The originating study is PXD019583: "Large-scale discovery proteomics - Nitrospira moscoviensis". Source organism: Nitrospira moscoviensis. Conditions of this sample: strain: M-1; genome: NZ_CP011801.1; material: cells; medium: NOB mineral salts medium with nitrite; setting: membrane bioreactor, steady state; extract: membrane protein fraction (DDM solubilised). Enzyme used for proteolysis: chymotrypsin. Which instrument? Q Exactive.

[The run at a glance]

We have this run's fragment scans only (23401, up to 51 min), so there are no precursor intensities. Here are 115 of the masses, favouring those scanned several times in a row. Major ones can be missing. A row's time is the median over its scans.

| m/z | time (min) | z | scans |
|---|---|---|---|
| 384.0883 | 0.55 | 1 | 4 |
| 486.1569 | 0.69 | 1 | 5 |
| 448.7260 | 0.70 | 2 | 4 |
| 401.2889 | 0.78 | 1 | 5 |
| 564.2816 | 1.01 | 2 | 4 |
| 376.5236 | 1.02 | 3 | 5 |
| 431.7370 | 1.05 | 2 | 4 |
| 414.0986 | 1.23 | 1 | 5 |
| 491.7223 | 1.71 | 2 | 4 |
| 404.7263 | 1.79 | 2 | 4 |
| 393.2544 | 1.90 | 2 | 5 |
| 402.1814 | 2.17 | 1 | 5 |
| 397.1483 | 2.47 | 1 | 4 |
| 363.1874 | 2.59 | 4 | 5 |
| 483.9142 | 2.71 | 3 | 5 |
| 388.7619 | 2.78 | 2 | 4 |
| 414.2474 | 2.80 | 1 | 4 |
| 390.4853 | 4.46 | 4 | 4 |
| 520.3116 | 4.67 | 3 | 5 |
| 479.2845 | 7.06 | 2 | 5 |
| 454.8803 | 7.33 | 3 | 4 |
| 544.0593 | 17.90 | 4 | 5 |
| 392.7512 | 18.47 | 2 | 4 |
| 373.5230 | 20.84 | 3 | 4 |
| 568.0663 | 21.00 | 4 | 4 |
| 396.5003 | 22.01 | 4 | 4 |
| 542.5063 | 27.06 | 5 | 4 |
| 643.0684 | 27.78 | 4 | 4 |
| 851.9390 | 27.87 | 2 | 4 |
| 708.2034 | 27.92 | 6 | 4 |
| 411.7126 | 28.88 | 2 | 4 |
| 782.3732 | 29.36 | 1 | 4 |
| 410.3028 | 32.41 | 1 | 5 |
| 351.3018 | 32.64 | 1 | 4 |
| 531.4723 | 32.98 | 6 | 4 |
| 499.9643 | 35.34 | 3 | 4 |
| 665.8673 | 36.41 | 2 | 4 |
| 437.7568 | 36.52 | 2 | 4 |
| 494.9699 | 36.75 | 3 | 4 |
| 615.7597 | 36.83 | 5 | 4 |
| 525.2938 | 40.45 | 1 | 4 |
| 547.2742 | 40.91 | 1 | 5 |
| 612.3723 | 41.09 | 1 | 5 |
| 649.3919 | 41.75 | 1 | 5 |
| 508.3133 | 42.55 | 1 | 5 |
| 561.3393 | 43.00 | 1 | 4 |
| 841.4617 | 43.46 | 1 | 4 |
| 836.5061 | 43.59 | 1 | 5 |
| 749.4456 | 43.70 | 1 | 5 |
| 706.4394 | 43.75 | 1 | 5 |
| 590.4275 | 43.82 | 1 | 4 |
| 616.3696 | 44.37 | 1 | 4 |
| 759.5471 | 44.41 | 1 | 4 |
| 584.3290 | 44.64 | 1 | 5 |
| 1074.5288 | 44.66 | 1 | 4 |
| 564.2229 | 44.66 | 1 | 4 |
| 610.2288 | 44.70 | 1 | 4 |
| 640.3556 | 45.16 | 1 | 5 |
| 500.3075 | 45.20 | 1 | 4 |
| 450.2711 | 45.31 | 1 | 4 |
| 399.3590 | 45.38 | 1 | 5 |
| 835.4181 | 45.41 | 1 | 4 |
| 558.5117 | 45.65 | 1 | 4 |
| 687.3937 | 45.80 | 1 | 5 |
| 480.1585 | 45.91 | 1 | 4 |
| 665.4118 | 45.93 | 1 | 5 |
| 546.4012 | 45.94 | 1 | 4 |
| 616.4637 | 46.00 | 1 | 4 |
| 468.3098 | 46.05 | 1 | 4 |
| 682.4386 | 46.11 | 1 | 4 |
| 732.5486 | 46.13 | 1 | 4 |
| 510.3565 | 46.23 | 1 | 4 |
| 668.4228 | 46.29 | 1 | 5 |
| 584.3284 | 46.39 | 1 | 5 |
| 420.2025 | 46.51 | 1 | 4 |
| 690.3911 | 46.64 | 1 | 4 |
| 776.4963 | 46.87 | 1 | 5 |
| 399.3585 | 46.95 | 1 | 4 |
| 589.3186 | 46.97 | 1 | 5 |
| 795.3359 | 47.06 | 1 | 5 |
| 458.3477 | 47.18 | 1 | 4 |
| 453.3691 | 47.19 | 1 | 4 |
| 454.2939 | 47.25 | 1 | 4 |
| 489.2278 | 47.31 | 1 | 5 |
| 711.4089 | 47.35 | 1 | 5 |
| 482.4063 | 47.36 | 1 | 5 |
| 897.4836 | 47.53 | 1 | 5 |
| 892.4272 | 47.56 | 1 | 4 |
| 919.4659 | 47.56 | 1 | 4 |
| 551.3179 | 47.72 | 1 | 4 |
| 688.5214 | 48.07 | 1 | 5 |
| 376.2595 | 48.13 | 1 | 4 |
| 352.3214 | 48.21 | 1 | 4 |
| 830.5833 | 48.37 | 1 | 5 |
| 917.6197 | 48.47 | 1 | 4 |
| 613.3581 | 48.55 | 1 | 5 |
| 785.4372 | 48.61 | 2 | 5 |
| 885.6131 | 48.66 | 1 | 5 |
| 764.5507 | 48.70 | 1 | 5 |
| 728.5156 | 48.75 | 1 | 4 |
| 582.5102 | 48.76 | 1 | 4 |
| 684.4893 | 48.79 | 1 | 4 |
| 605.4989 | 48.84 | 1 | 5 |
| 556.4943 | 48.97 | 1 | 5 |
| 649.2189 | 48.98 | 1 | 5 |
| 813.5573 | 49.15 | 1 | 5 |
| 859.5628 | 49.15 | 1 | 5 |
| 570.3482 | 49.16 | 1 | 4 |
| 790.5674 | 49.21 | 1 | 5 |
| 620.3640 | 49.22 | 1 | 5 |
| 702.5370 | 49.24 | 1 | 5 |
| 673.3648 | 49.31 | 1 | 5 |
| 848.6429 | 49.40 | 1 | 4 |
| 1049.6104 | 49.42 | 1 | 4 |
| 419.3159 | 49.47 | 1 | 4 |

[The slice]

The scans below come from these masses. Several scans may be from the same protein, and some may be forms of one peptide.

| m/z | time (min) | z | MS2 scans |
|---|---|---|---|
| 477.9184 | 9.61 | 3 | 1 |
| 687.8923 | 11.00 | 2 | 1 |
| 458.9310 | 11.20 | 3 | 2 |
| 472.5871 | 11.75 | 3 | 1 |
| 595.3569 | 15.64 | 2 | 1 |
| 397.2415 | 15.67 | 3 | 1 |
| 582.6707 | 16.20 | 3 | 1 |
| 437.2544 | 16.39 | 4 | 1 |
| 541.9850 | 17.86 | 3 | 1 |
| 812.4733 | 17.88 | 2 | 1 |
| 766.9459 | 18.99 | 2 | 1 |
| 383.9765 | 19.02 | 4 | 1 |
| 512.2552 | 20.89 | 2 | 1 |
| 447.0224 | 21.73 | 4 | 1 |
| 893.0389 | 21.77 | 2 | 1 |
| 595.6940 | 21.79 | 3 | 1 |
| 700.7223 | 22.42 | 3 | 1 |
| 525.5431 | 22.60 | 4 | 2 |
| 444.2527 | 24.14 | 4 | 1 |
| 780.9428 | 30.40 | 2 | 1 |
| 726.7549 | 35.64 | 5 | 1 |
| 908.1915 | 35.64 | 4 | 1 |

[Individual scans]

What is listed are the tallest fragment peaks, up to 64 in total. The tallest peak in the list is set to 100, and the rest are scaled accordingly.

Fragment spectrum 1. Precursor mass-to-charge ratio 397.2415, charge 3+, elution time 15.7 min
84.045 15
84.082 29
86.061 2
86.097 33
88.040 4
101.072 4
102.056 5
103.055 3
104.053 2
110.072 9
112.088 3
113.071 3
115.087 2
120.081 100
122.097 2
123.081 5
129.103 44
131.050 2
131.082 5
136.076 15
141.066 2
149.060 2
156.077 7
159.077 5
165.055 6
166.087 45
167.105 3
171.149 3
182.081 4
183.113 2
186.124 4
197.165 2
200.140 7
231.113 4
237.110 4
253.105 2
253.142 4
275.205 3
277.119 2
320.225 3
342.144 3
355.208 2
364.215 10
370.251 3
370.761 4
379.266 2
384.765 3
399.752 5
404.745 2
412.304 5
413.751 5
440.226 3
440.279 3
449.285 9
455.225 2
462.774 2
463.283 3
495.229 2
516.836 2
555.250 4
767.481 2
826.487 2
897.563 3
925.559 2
Top candidate: GTGKQVRVVVF [near certain, 99%]
Interpreted peaks:
166.087,y1 +F
159.077,b2 +GT
364.215,b7²⁺
826.487,b8 +V
413.751,b8²⁺
925.559,b9 +V
141.066,b2-H2O
455.225,b5-NH3
355.208,b7-H2O²⁺
404.745,b8-H2O²⁺
131.082,a2
897.563,a9
84.045,imm. Q-NH3
84.082,imm. K-NH3
101.072,imm. Q
112.088,imm. R-NH3
120.081,imm. F

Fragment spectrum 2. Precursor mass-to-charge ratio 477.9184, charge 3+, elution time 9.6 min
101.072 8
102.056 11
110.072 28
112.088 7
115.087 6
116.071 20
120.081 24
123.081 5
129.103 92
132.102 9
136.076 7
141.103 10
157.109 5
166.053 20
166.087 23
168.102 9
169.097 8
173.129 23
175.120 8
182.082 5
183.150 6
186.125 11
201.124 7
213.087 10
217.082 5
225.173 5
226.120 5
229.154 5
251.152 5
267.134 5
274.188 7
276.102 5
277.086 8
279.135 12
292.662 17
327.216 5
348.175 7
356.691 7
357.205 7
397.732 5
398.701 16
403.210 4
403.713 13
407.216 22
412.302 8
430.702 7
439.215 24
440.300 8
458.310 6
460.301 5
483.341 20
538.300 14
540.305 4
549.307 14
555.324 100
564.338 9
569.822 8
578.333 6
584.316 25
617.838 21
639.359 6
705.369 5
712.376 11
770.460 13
Top candidate: RLGIDPKRSDQM[+15.9949] [very likely, 90%]
Interpreted peaks:
166.053,y1 +M[+15.9949]
439.215,y7²⁺
327.216,b3 +RLG
440.300,b4 +I
555.324,b5 +D
569.822,b10²⁺
102.056,y1-CH4SO
276.102,y2-H2O
277.086,y2-NH3
407.216,y7-CH4SO²⁺
430.702,y7-NH3²⁺
538.300,b5-NH3
412.302,a4
584.316,int PKRSD
712.376,int PKRSDQ
101.072,imm. Q
112.088,imm. R-NH3

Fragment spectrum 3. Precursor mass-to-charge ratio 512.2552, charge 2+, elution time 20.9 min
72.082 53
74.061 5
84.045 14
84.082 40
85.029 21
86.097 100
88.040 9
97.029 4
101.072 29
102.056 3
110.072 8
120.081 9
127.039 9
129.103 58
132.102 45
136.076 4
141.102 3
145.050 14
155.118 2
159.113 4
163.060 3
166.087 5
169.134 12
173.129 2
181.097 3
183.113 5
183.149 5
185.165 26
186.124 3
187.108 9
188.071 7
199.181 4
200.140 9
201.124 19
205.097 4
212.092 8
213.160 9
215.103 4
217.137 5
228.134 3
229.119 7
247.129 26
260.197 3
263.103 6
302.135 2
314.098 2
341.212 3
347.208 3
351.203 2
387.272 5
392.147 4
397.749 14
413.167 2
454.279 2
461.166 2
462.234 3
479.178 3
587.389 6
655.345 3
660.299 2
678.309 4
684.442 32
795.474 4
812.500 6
Top candidate: AKFDESVDL [near certain, 99%]
Interpreted peaks:
132.102,y1 +L
247.129,y2 +D
200.140,b2 +AK
347.208,b3 +F
462.234,b4 +D
678.309,b6 +ES
229.119,y2-H2O
183.113,b2-NH3
660.299,b6-H2O
302.135,int SVD
392.147,int FDE
479.178,int FDES
72.082,imm. V
84.045,imm. E-H2O
84.082,imm. K-NH3
86.097,imm. L/I
88.040,imm. D
102.056,imm. E
120.081,imm. F

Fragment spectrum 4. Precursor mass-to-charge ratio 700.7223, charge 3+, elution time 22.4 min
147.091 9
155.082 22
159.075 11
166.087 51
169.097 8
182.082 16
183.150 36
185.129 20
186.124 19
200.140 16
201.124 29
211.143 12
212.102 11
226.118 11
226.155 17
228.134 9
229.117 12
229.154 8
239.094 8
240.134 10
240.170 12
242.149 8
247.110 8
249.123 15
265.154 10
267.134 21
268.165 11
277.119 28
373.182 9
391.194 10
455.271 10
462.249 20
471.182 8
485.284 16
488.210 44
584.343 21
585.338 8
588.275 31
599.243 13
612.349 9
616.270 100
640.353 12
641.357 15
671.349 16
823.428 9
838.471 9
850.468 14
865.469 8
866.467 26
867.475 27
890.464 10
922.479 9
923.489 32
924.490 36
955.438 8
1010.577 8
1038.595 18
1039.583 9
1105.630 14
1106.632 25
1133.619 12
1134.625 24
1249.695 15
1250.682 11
Top candidate: GKQLGPRGLMPNPKTGTVTF as its M+1 isotope [very likely, 90%]
Interpreted peaks:
166.087,y1 +F
267.134,y2 +T
850.468,y8
186.124,b2 +GK
1038.595,b10
1249.695,b12 +PN
867.475,b17²⁺
249.123,y2-H2O
169.097,b2-NH3

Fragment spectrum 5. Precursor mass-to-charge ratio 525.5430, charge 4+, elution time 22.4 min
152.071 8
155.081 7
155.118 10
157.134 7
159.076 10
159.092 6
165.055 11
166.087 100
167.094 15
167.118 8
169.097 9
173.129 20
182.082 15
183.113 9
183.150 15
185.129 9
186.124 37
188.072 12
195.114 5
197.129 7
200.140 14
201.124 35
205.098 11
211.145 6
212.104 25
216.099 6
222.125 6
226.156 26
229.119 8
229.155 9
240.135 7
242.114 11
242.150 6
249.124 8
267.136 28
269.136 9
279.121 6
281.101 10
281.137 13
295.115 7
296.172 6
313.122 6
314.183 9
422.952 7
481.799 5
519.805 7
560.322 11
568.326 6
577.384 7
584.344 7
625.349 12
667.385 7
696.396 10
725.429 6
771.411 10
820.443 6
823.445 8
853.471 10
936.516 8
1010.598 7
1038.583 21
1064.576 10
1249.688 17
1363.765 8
Top candidate: GKQLGPRGLMPNPKTGTVTF [very likely, 90%]
Interpreted peaks:
166.087,y1 +F
267.136,y2 +T
186.124,b2 +GK
314.183,b3 +Q
1038.583,b10
519.805,b10²⁺
568.326,b11²⁺ +P
1249.688,b12 +N
625.349,b12²⁺
249.124,y2-H2O
169.097,b2-NH3
296.172,b3-H2O
1010.598,a10
584.344,int PKTGTV

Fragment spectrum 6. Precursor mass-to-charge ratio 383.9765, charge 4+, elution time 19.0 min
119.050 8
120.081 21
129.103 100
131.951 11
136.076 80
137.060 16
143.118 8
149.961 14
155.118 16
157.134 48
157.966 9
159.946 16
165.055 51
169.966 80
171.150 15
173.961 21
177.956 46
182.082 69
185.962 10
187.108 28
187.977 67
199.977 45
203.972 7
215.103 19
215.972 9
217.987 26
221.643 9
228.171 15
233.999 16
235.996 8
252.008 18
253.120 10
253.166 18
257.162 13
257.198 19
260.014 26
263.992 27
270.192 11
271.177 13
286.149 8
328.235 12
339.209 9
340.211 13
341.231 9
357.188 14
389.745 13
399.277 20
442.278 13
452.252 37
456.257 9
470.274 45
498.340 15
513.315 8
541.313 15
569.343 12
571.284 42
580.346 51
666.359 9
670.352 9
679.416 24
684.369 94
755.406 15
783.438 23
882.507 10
Top candidate: ALREAVDVVKKAAY [near certain, 99%]
Interpreted peaks:
182.082,y1 +Y
253.120,y2 +A
452.252,y4 +KA
580.346,y5 +K
679.416,y6 +V
340.211,y6²⁺
389.745,y7²⁺ +V
341.231,b3 +ALR
470.274,b4 +E
541.313,b5 +A
755.406,b7 +VD
157.134,a2
442.278,a4
513.315,a5
271.177,int KAA
328.235,int KKA
357.188,int REA
456.257,int REAV
136.076,imm. Y

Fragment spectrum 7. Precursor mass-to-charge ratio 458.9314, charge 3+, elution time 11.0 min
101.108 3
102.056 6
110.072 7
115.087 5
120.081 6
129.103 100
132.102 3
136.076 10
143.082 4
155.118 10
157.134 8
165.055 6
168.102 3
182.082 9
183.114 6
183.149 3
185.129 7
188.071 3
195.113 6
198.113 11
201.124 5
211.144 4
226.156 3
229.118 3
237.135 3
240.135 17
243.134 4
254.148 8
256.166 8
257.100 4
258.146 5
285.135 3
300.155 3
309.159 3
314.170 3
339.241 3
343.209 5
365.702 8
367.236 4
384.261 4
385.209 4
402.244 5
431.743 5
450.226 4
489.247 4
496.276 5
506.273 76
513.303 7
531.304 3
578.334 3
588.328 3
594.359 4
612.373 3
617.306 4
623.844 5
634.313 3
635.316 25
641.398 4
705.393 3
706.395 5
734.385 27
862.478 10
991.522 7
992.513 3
Top candidate: KAALEKVEPRAY [near certain, 99%]
Interpreted peaks:
182.082,y1 +Y
506.273,y4 +PRA
635.316,y5 +E
734.385,y6 +V
862.478,y7 +K
431.743,y7²⁺
991.522,y8 +E
588.328,y10²⁺ +AL
623.844,y11²⁺ +A
384.261,b4
513.303,b5 +E
641.398,b6 +K
489.247,y4-NH3
617.306,y5-H2O
309.159,y5-H2O²⁺
183.114,b2-NH3
254.148,b3-NH3
367.236,b4-NH3
496.276,b5-NH3
101.108,a1
115.087,int AA-CO
143.082,int AA
157.134,int AL-CO
185.129,int AL
201.124,int VE-CO
229.118,int VE
240.135,int EK-H2O
243.134,int LE
256.166,int AAL
258.146,int EK
314.170,int ALE
385.209,int AALE
102.056,imm. E
136.076,imm. Y

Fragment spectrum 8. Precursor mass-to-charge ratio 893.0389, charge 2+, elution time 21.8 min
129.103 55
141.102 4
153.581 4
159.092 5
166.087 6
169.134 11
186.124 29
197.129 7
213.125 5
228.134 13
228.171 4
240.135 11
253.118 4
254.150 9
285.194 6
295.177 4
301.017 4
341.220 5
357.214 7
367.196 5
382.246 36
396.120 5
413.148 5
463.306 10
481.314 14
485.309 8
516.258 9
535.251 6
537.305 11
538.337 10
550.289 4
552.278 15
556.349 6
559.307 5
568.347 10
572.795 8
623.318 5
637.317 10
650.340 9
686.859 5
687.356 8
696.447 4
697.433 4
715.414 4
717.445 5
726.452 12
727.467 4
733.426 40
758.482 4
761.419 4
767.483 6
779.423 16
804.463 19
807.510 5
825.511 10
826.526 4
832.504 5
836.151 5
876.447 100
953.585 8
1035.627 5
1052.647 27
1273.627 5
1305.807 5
Top candidate: KVEKAGIVQVPVGKVSF [near certain, 99%]
Interpreted peaks:
166.087,y1 +F
253.118,y2 +S
537.305,y5 +GKV
733.426,y7 +PV
228.171,b2 +KV
357.214,b3 +E
485.309,b4 +K
556.349,b5 +A
726.452,b7 +GI
953.585,b9 +VQ
1052.647,b10 +V
717.445,b14²⁺
715.414,y7-H2O
538.337,b5-H2O
807.510,b8-H2O
1035.627,b10-NH3
254.150,int PVG
285.194,int VGK
341.220,int IVQ
382.246,int PVGK
481.314,int PVGKV
568.347,int PVGKVS

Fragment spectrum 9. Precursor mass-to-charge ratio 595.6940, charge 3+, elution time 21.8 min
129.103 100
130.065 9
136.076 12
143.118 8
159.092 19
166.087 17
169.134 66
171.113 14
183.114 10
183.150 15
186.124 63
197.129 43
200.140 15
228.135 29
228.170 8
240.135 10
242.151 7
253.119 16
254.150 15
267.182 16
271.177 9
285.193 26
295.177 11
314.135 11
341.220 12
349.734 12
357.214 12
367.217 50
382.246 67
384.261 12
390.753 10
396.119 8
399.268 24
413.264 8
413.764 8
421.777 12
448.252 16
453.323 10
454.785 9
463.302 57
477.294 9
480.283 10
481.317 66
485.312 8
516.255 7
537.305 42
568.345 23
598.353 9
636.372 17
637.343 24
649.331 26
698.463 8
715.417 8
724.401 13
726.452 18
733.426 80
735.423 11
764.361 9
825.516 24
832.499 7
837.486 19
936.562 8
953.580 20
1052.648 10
Same neutral mass as scan 8, at another charge and at about the same time. Recurring here: that scan's b4, b7, b9, b10, y1, y2, y5 and y7.
Top candidate: KVEKAGIVQVPVGKVSF [near certain, 99%]
Interpreted peaks:
166.087,y1 +F
253.119,y2 +S
480.283,y4 +KV
537.305,y5 +G
636.372,y6 +V
733.426,y7 +P
367.217,y7²⁺
832.499,y8 +V
228.170,b2 +KV
357.214,b3 +E
485.312,b4 +K
726.452,b7 +AGI
825.516,b8 +V
413.264,b8²⁺
953.580,b9 +Q
477.294,b9²⁺
1052.648,b10 +V
715.417,y7-H2O
936.562,b9-NH3
242.151,int AGI
254.150,int PVG
285.193,int VGK
341.220,int IVQ
382.246,int PVGK
384.261,int VGKV
481.317,int PVGKV
568.345,int PVGKVS
413.764,b8²⁺ iso1

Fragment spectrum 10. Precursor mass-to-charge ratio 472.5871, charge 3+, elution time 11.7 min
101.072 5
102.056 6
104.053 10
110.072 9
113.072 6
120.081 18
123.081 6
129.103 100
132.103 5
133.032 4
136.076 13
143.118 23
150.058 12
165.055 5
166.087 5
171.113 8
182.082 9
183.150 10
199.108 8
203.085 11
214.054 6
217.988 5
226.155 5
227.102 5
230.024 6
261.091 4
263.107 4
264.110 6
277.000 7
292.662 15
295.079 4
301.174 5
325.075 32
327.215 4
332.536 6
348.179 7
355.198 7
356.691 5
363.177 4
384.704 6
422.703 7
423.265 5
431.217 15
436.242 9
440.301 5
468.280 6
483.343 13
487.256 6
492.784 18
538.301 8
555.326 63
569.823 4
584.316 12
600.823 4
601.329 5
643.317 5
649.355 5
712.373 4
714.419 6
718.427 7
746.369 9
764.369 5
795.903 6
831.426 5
Against scan 2, this peptide measures about 15.99 Da lighter. The peaks in common include that scan's b3, b4, b5 and b10²⁺. Moved by the same mass, divided by the ion's charge: that scan's y1 to 150.058, y7²⁺ to 431.217.
Top candidate: RLGIDPKRSDQM [near certain, 99%]
Interpreted peaks:
150.058,y1 +M
764.369,y6
431.217,y7²⁺ +P
327.215,b3 +RLG
440.301,b4 +I
555.326,b5 +D
569.823,b10²⁺
261.091,y2-NH3
746.369,y6-H2O
422.703,y7-NH3²⁺
538.301,b5-NH3
584.316,int PKRSD
712.373,int PKRSDQ
101.072,imm. Q
104.053,imm. M

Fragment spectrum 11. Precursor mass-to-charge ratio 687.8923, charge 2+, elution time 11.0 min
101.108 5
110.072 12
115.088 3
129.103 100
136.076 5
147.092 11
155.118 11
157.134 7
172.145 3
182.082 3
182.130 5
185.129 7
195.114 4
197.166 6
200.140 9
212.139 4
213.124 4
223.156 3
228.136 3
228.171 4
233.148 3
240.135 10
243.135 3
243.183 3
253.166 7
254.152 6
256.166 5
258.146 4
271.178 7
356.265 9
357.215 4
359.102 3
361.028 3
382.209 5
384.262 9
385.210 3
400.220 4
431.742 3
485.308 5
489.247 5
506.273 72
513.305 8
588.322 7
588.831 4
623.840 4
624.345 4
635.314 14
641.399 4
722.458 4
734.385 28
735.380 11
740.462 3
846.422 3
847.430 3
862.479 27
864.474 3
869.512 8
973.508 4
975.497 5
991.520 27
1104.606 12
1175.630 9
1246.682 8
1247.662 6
Same neutral mass as scan 7, at another charge and at about the same time. The peaks in common include that scan's y4, y5, y6, y7, y7²⁺, y8, y10²⁺ and y11²⁺.
Top candidate: KAALEKVEPRAY [near certain, 99%]
Interpreted peaks:
182.082,y1 +Y
506.273,y4 +PRA
635.314,y5 +E
734.385,y6 +V
862.479,y7 +K
431.742,y7²⁺
991.520,y8 +E
1104.606,y9 +L
1175.630,y10 +A
588.322,y10²⁺
1246.682,y11 +A
623.840,y11²⁺
200.140,b2 +KA
271.178,b3 +A
384.262,b4 +L
513.305,b5 +E
641.399,b6 +K
740.462,b7 +V
869.512,b8 +E
489.247,y4-NH3
973.508,y8-H2O
182.130,b2-H2O
253.166,b3-H2O
254.152,b3-NH3
722.458,b7-H2O
101.108,a1
172.145,a2
243.183,a3
356.265,a4
485.308,a5
157.134,int AL-CO
185.129,int AL
228.171,int KV
240.135,int EK-H2O
243.135,int LE
256.166,int AAL
258.146,int EK
357.215,int EKV
385.210,int AALE
136.076,imm. Y
624.345,y11²⁺ iso1

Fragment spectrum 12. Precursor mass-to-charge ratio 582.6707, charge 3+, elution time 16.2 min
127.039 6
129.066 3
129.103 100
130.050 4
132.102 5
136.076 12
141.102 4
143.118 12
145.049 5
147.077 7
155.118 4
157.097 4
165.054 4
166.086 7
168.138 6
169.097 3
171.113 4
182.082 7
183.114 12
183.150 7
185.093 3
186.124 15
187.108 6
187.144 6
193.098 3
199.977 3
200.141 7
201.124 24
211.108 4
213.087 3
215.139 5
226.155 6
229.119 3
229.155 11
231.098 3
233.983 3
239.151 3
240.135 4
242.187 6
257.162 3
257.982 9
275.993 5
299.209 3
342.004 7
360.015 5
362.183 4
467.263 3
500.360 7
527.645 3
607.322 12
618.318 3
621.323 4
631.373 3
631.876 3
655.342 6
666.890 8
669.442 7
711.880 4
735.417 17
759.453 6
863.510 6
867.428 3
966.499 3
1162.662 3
Top candidate: EVGKAVGEIKKGRVEF [near certain, 99%]
Interpreted peaks:
166.086,y1 +F
607.322,y5
735.417,y6 +K
863.510,y7 +K
1162.662,y10 +GEI
631.373,y11²⁺ +V
666.890,y12²⁺ +A
759.453,y14²⁺ +GK
229.119,b2 +EV
211.108,b2-H2O
467.263,b5-H2O
201.124,a2
257.162,int GKA
299.209,int KAV
631.876,y11²⁺ iso1

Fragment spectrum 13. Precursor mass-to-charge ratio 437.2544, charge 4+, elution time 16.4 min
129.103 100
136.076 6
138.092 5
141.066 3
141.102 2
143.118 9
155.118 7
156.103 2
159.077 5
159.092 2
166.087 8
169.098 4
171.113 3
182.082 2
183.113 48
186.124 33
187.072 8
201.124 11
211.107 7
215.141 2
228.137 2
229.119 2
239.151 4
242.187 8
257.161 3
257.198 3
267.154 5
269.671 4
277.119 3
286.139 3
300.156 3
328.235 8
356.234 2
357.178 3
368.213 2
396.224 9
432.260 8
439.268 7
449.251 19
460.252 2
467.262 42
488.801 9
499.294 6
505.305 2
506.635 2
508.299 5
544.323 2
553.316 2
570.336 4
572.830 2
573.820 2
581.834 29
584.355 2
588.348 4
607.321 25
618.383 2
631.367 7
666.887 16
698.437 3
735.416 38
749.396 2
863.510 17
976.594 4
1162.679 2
The same neutral mass as scan 12, in a different charge state and at about the same time. The peaks in common include scan 12's b2, y1, y5, y6, y7, y11²⁺ and y12²⁺.
Top candidate: EVGKAVGEIKKGRVEF [near certain, 99%]
Interpreted peaks:
166.087,y1 +F
607.321,y5
735.416,y6 +K
368.213,y6²⁺
863.510,y7 +K
432.260,y7²⁺
976.594,y8 +I
488.801,y8²⁺
581.834,y10²⁺ +GE
631.367,y11²⁺ +V
666.887,y12²⁺ +A
506.635,y14³⁺ +GK
229.119,b2 +EV
286.139,b3 +G
277.119,y2-H2O
544.323,y9-H2O²⁺
572.830,y10-H2O²⁺
211.107,b2-H2O
396.224,b4-H2O
467.262,b5-H2O
201.124,a2
143.118,int AV-CO
159.077,int GE-CO
171.113,int AV
186.124,int GK
187.072,int GE
228.137,int AVG
242.187,int IK
257.161,int GKA
257.198,int KK
300.156,int GEI
357.178,int AVGE

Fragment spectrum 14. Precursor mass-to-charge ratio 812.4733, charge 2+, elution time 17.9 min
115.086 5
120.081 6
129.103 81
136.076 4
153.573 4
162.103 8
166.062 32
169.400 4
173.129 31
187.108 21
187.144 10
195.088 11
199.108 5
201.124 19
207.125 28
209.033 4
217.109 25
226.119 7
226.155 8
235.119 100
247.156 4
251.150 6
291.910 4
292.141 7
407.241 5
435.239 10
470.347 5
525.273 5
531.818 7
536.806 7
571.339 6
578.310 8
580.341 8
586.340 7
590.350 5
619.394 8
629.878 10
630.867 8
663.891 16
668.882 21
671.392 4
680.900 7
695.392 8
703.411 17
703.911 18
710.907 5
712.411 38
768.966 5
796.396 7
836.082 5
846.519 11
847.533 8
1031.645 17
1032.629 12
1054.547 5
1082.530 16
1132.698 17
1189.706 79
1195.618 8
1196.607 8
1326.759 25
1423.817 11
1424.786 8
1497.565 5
Top candidate: SLPHGTGKQVRVVVF [near certain, 99%]
Interpreted peaks:
619.394,y5
846.519,y7 +QV
1031.645,y9 +GK
1132.698,y10 +T
1189.706,y11 +G
1326.759,y12 +H
663.891,y12²⁺
1423.817,y13 +P
712.411,y13²⁺
768.966,y14²⁺ +L
201.124,b2 +SL
435.239,b4 +PH
630.867,b12²⁺
586.340,y11-H2O²⁺
703.411,y13-H2O²⁺
703.911,y13-NH3²⁺
671.392,b13-H2O²⁺
173.129,a2
407.241,a4
292.141,int PHG
578.310,int PHGTGK
120.081,imm. F

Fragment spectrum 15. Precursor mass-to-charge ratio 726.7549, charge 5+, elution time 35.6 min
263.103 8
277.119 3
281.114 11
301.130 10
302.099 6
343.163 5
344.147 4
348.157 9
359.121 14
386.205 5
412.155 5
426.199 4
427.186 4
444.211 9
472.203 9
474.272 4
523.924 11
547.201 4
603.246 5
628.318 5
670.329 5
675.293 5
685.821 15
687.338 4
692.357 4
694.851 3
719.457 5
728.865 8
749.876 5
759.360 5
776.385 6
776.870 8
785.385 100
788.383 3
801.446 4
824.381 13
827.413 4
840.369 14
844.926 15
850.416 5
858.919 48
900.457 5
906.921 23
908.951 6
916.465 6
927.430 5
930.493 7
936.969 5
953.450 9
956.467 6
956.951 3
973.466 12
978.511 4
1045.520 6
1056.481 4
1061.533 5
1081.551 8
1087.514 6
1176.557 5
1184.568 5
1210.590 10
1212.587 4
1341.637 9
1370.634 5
Top candidate: AKGEKEQEARQAGADFVGADDLMEKIKGGWMDF as its M+2 isotope [near certain, 98%]
Interpreted peaks:
281.114,y2 +DF
412.155,y3 +M
840.369,y7
953.450,y8 +I
1081.551,y9 +K
1210.590,y10 +E
1341.637,y11 +M
906.921,y16²⁺
956.467,y17²⁺ +V
386.205,b4
900.457,b8
628.318,b11²⁺ +ARQ
692.357,b13²⁺ +AG
785.385,b15²⁺ +AD
523.924,b15³⁺
858.919,b16²⁺ +F
936.969,b18²⁺ +VG
1087.514,b21²⁺ +ADD
263.103,y2-H2O
776.385,b15-H2O²⁺
776.870,b15-NH3²⁺
850.416,b16-NH3²⁺
301.130,int GGW
302.099,int ADD
343.163,int VGAD
344.147,int DDL
359.121,int GADD
444.211,int GEKE

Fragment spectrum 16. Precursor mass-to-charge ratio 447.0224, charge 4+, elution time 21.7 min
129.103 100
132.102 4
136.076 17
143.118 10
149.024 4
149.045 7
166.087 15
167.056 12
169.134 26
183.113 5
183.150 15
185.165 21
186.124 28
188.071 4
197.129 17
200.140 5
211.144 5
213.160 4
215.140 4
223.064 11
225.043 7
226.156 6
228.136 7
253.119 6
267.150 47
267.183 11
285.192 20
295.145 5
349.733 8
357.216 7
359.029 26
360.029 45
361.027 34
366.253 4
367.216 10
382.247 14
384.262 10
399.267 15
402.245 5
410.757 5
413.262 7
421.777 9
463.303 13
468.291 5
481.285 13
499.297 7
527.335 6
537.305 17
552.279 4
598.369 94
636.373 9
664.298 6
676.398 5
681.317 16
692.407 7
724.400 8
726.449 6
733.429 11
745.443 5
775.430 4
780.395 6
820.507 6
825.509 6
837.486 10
Same neutral mass as scan 9, in a different charge state and at about the same time. The peaks in common include scan 9's b8, b8²⁺, y1, y2, y5, y6, y7 and y7²⁺.
Top candidate: KVEKAGIVQVPVGKVSF [very likely, 90%]
Interpreted peaks:
166.087,y1 +F
253.119,y2 +S
537.305,y5 +GKV
636.373,y6 +V
733.429,y7 +P
367.216,y7²⁺
357.216,b3 +KVE
726.449,b7
825.509,b8 +V
413.262,b8²⁺
211.144,b2-NH3
468.291,b4-NH3

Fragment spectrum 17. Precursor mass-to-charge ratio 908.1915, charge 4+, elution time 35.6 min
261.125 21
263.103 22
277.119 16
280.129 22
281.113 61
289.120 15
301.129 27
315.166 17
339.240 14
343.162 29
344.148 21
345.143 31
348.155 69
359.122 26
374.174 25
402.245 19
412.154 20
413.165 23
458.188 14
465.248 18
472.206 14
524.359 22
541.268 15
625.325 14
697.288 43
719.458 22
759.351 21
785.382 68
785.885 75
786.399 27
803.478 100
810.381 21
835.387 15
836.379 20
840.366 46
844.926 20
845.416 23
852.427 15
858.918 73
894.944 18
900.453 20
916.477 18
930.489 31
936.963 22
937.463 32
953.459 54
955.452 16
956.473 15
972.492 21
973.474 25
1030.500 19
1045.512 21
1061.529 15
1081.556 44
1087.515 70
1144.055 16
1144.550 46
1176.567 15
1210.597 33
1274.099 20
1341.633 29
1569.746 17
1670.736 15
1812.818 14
Top candidate: AKGEKEQEARQAGADFVGADDLMEKIKGGWMDF as its M+2 isotope [very likely, 90%]
Interpreted peaks:
281.113,y2 +DF
412.154,y3 +M
840.366,y7
953.459,y8 +I
1081.556,y9 +K
541.268,y9²⁺
1210.597,y10 +E
1341.633,y11 +M
1812.818,y16
900.453,b8
1569.746,b15
785.382,b15²⁺
858.918,b16²⁺ +F
936.963,b18²⁺ +VG
972.492,b19²⁺ +A
1087.515,b21²⁺ +DD
1144.055,b22²⁺ +L
1274.099,b24²⁺ +ME
263.103,y2-H2O
625.325,b6-H2O
301.129,int GGW
315.166,int KGE
343.162,int VGAD
344.148,int DDL
359.122,int GADD
374.174,int LME
458.188,int EQEA
785.885,b15²⁺ iso1
937.463,b18²⁺ iso1
1144.550,b22²⁺ iso1

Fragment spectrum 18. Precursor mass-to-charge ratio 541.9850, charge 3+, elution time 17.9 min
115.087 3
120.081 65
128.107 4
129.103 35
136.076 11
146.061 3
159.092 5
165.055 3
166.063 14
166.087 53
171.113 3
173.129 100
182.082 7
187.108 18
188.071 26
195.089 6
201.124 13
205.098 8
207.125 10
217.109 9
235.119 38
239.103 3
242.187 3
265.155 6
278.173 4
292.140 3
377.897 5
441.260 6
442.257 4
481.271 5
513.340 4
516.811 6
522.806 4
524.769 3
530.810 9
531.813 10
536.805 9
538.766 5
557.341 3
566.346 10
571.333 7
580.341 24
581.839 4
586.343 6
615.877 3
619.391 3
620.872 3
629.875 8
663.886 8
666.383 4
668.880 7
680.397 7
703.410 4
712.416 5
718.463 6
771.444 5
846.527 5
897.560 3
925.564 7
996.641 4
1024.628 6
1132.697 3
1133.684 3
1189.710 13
Same neutral mass as scan 14, in a different charge state and at about the same time. Recurring here: scan 14's b2, y5, y7, y11, y12²⁺ and y13²⁺.
Top candidate: SLPHGTGKQVRVVVF [near certain, 99%]
Interpreted peaks:
166.087,y1 +F
265.155,y2 +V
619.391,y5 +RVV
718.463,y6 +V
846.527,y7 +Q
1189.710,y11
663.886,y12²⁺ +H
712.416,y13²⁺ +P
201.124,b2 +SL
680.397,b13²⁺
703.410,y13-H2O²⁺
173.129,a2
195.089,int HG
207.125,int PH-CO
235.119,int PH
292.140,int PHG
120.081,imm. F

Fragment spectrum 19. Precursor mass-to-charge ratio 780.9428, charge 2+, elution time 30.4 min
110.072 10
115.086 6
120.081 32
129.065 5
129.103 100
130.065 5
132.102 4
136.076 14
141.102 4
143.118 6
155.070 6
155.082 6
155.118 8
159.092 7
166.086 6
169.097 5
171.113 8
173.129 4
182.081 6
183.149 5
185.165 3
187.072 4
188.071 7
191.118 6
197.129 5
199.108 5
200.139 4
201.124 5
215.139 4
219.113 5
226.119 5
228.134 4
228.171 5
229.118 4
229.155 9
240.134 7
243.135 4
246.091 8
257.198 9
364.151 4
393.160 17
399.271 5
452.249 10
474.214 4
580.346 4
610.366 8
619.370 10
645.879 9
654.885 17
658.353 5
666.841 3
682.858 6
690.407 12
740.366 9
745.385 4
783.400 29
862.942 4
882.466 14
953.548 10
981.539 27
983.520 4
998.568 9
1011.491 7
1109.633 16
Against scan 6, this peptide measures about 27.99 Da heavier. Recurring here: scan 6's y1, y4 and y5. Moved by the same mass: scan 6's b7 to 783.400.
Top candidate: [+27.9949]-ALREAVDVVKKAAY [toss-up, 60%]; other [toss-up, 40%]
Interpreted peaks:
182.081,y1 +Y
452.249,y4 +KAA
580.346,y5 +K
783.400,b7
882.466,b8 +V
981.539,b9 +V
1109.633,b10 +K
619.370,b11²⁺ +K
654.885,b12²⁺ +A
690.407,b13²⁺ +A
610.366,b11-H2O²⁺
645.879,b12-H2O²⁺
953.548,a9
399.271,int KKAA
136.076,imm. Y

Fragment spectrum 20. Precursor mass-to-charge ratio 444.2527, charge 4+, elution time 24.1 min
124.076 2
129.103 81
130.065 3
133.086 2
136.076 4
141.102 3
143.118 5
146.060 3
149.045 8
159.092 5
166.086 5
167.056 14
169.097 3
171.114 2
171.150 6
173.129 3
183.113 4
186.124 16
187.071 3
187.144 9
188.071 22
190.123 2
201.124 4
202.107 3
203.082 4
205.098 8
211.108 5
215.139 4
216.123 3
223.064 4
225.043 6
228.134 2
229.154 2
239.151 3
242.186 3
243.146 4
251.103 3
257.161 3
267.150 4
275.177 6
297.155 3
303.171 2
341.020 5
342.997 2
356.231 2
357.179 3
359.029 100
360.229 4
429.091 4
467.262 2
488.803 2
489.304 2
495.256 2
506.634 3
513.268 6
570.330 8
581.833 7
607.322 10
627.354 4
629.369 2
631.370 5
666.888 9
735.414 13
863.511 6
Top candidate: [+27.9949]-EVGKAVGEIKKGRVEF [long shot, 30%]; other [likely, 70%]
Interpreted peaks:
166.086,y1 +F
607.322,y5
735.414,y6 +K
863.511,y7 +K
488.803,y8²⁺ +I
581.833,y10²⁺ +GE
631.370,y11²⁺ +V
666.888,y12²⁺ +A
506.634,y14³⁺ +GK
513.268,b5
495.256,b5-H2O
489.304,y8²⁺ iso1

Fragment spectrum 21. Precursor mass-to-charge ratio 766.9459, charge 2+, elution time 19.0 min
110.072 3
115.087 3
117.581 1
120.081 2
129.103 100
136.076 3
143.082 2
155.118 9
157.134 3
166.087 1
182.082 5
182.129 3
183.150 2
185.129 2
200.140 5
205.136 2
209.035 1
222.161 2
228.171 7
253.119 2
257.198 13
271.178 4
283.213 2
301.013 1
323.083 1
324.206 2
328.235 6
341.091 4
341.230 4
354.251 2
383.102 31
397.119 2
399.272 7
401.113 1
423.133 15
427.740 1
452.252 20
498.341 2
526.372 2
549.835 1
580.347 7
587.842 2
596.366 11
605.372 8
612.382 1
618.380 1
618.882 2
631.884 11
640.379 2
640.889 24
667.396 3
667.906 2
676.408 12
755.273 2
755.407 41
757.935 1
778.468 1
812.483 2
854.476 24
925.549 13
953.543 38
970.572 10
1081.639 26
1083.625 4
Same neutral mass as scan 6, at another charge and at about the same time. Shared peaks include that scan's b3, b7, y1, y2, y4 and y5.
Top candidate: ALREAVDVVKKAAY [near certain, 99%]
Interpreted peaks:
182.082,y1 +Y
253.119,y2 +A
452.252,y4 +KA
580.347,y5 +K
185.129,b2 +AL
341.230,b3 +R
640.379,b6 +EAV
755.407,b7 +D
854.476,b8 +V
427.740,b8²⁺
953.543,b9 +V
1081.639,b10 +K
605.372,b11²⁺ +K
640.889,b12²⁺ +A
676.408,b13²⁺ +A
324.206,b3-NH3
596.366,b11-H2O²⁺
631.884,b12-H2O²⁺
157.134,a2
612.382,a6
925.549,a9
757.935,precursor-H2O²⁺
115.087,int AA-CO
143.082,int AA
200.140,int KA
228.171,int VK
257.198,int KK
271.178,int KAA
328.235,int KKA
399.272,int KKAA
136.076,imm. Y

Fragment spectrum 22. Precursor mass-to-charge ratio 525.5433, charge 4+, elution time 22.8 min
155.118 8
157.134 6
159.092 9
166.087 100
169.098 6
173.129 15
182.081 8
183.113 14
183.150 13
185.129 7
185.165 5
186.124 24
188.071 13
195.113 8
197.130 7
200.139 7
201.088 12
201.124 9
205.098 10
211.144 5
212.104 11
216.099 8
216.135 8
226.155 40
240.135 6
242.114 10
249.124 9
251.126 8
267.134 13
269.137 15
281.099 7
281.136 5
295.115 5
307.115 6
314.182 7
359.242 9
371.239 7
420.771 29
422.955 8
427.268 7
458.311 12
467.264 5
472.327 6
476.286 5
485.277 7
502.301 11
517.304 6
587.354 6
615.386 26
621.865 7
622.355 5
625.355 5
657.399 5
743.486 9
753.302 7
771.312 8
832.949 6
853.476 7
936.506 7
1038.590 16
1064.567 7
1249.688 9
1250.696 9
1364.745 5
Same precursor as scan 5 and at about the same time. The peaks in common include scan 5's b2, b3, b10, b12, y1 and y2.
Top candidate: GKQLGPRGLMPNPKTGTVTF [very likely, 90%]
Interpreted peaks:
166.087,y1 +F
267.134,y2 +T
186.124,b2 +GK
314.182,b3 +Q
427.268,b4 +L
1038.590,b10
1249.688,b12 +PN
249.124,y2-H2O
169.098,b2-NH3
467.264,b5-NH3
485.277,int PKTGT
1250.696,b12 iso1

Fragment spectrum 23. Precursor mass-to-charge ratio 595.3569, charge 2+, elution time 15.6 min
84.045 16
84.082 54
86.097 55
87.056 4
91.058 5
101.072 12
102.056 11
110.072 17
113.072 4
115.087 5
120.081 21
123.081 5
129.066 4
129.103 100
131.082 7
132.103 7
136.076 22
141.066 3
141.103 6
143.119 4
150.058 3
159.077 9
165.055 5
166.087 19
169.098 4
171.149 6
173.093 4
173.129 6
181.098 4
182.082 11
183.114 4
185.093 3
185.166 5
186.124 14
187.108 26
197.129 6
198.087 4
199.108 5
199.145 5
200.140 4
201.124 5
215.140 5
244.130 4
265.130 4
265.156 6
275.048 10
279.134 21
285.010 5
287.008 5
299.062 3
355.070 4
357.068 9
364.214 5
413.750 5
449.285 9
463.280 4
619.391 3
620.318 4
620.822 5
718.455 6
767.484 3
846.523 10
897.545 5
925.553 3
The same neutral mass as scan 1, in a different charge state and at about the same time. The peaks in common include that scan's b2, b7²⁺, b8²⁺, b9 and y1.
Top candidate: GTGKQVRVVVF [near certain, 98%]
Interpreted peaks:
166.087,y1 +F
265.156,y2 +V
619.391,y5 +RVV
718.455,y6 +V
846.523,y7 +Q
159.077,b2 +GT
364.214,b7²⁺
413.750,b8²⁺ +V
925.553,b9 +V
463.280,b9²⁺
141.066,b2-H2O
198.087,b3-H2O
131.082,a2
84.045,imm. Q-NH3
84.082,imm. K-NH3
101.072,imm. Q
120.081,imm. F

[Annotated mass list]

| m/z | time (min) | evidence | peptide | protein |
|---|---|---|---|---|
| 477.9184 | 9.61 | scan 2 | RLGIDPKRSDQM[+15.9949] | rplA |
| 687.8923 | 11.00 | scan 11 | KAALEKVEPRAY | rplA |
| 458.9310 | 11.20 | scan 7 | KAALEKVEPRAY | rplA |
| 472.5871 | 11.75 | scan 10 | RLGIDPKRSDQM | rplA |
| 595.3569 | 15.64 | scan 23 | GTGKQVRVVVF | rplA |
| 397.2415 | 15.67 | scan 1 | GTGKQVRVVVF | rplA |
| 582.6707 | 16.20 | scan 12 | EVGKAVGEIKKGRVEF | rplA |
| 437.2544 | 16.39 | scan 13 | EVGKAVGEIKKGRVEF | rplA |
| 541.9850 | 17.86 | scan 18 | SLPHGTGKQVRVVVF | rplA |
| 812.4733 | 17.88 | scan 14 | SLPHGTGKQVRVVVF | rplA |
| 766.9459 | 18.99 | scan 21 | ALREAVDVVKKAAY | rplA |
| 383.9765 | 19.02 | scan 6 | ALREAVDVVKKAAY | rplA |
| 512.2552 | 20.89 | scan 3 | AKFDESVDL | rplA |
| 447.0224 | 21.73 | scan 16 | KVEKAGIVQVPVGKVSF | rplA |
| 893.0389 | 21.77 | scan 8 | KVEKAGIVQVPVGKVSF | rplA |
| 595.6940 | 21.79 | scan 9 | KVEKAGIVQVPVGKVSF | rplA |
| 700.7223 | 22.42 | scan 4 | GKQLGPRGLMPNPKTGTVTF as its M+1 isotope | rplA |
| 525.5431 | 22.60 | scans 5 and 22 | GKQLGPRGLMPNPKTGTVTF | rplA |
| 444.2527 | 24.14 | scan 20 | [+27.9949]-EVGKAVGEIKKGRVEF (only a guess) | rplA, if the peptide is right |
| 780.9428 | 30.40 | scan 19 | [+27.9949]-ALREAVDVVKKAAY (uncertain) | rplA, if the peptide is right |
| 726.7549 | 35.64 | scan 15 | AKGEKEQEARQAGADFVGADDLMEKIKGGWMDF as its M+2 isotope | rplA |
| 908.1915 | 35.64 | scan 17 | AKGEKEQEARQAGADFVGADDLMEKIKGGWMDF as its M+2 isotope | rplA |

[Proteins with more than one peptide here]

- Scans 1, 2, 3, 4, 5, 6, 7, 8, 9, 10, 11, 12, 13, 14, 15, 16, 17, 18, 21, 22 and 23: 10 peptides of Large ribosomal subunit protein uL1 (rplA, A0A0K2G9K8). These scans cover residues 6-40, 43-54, 60-107 and 124-176 of its 230 residues. Scans 19 and 20 may belong here too.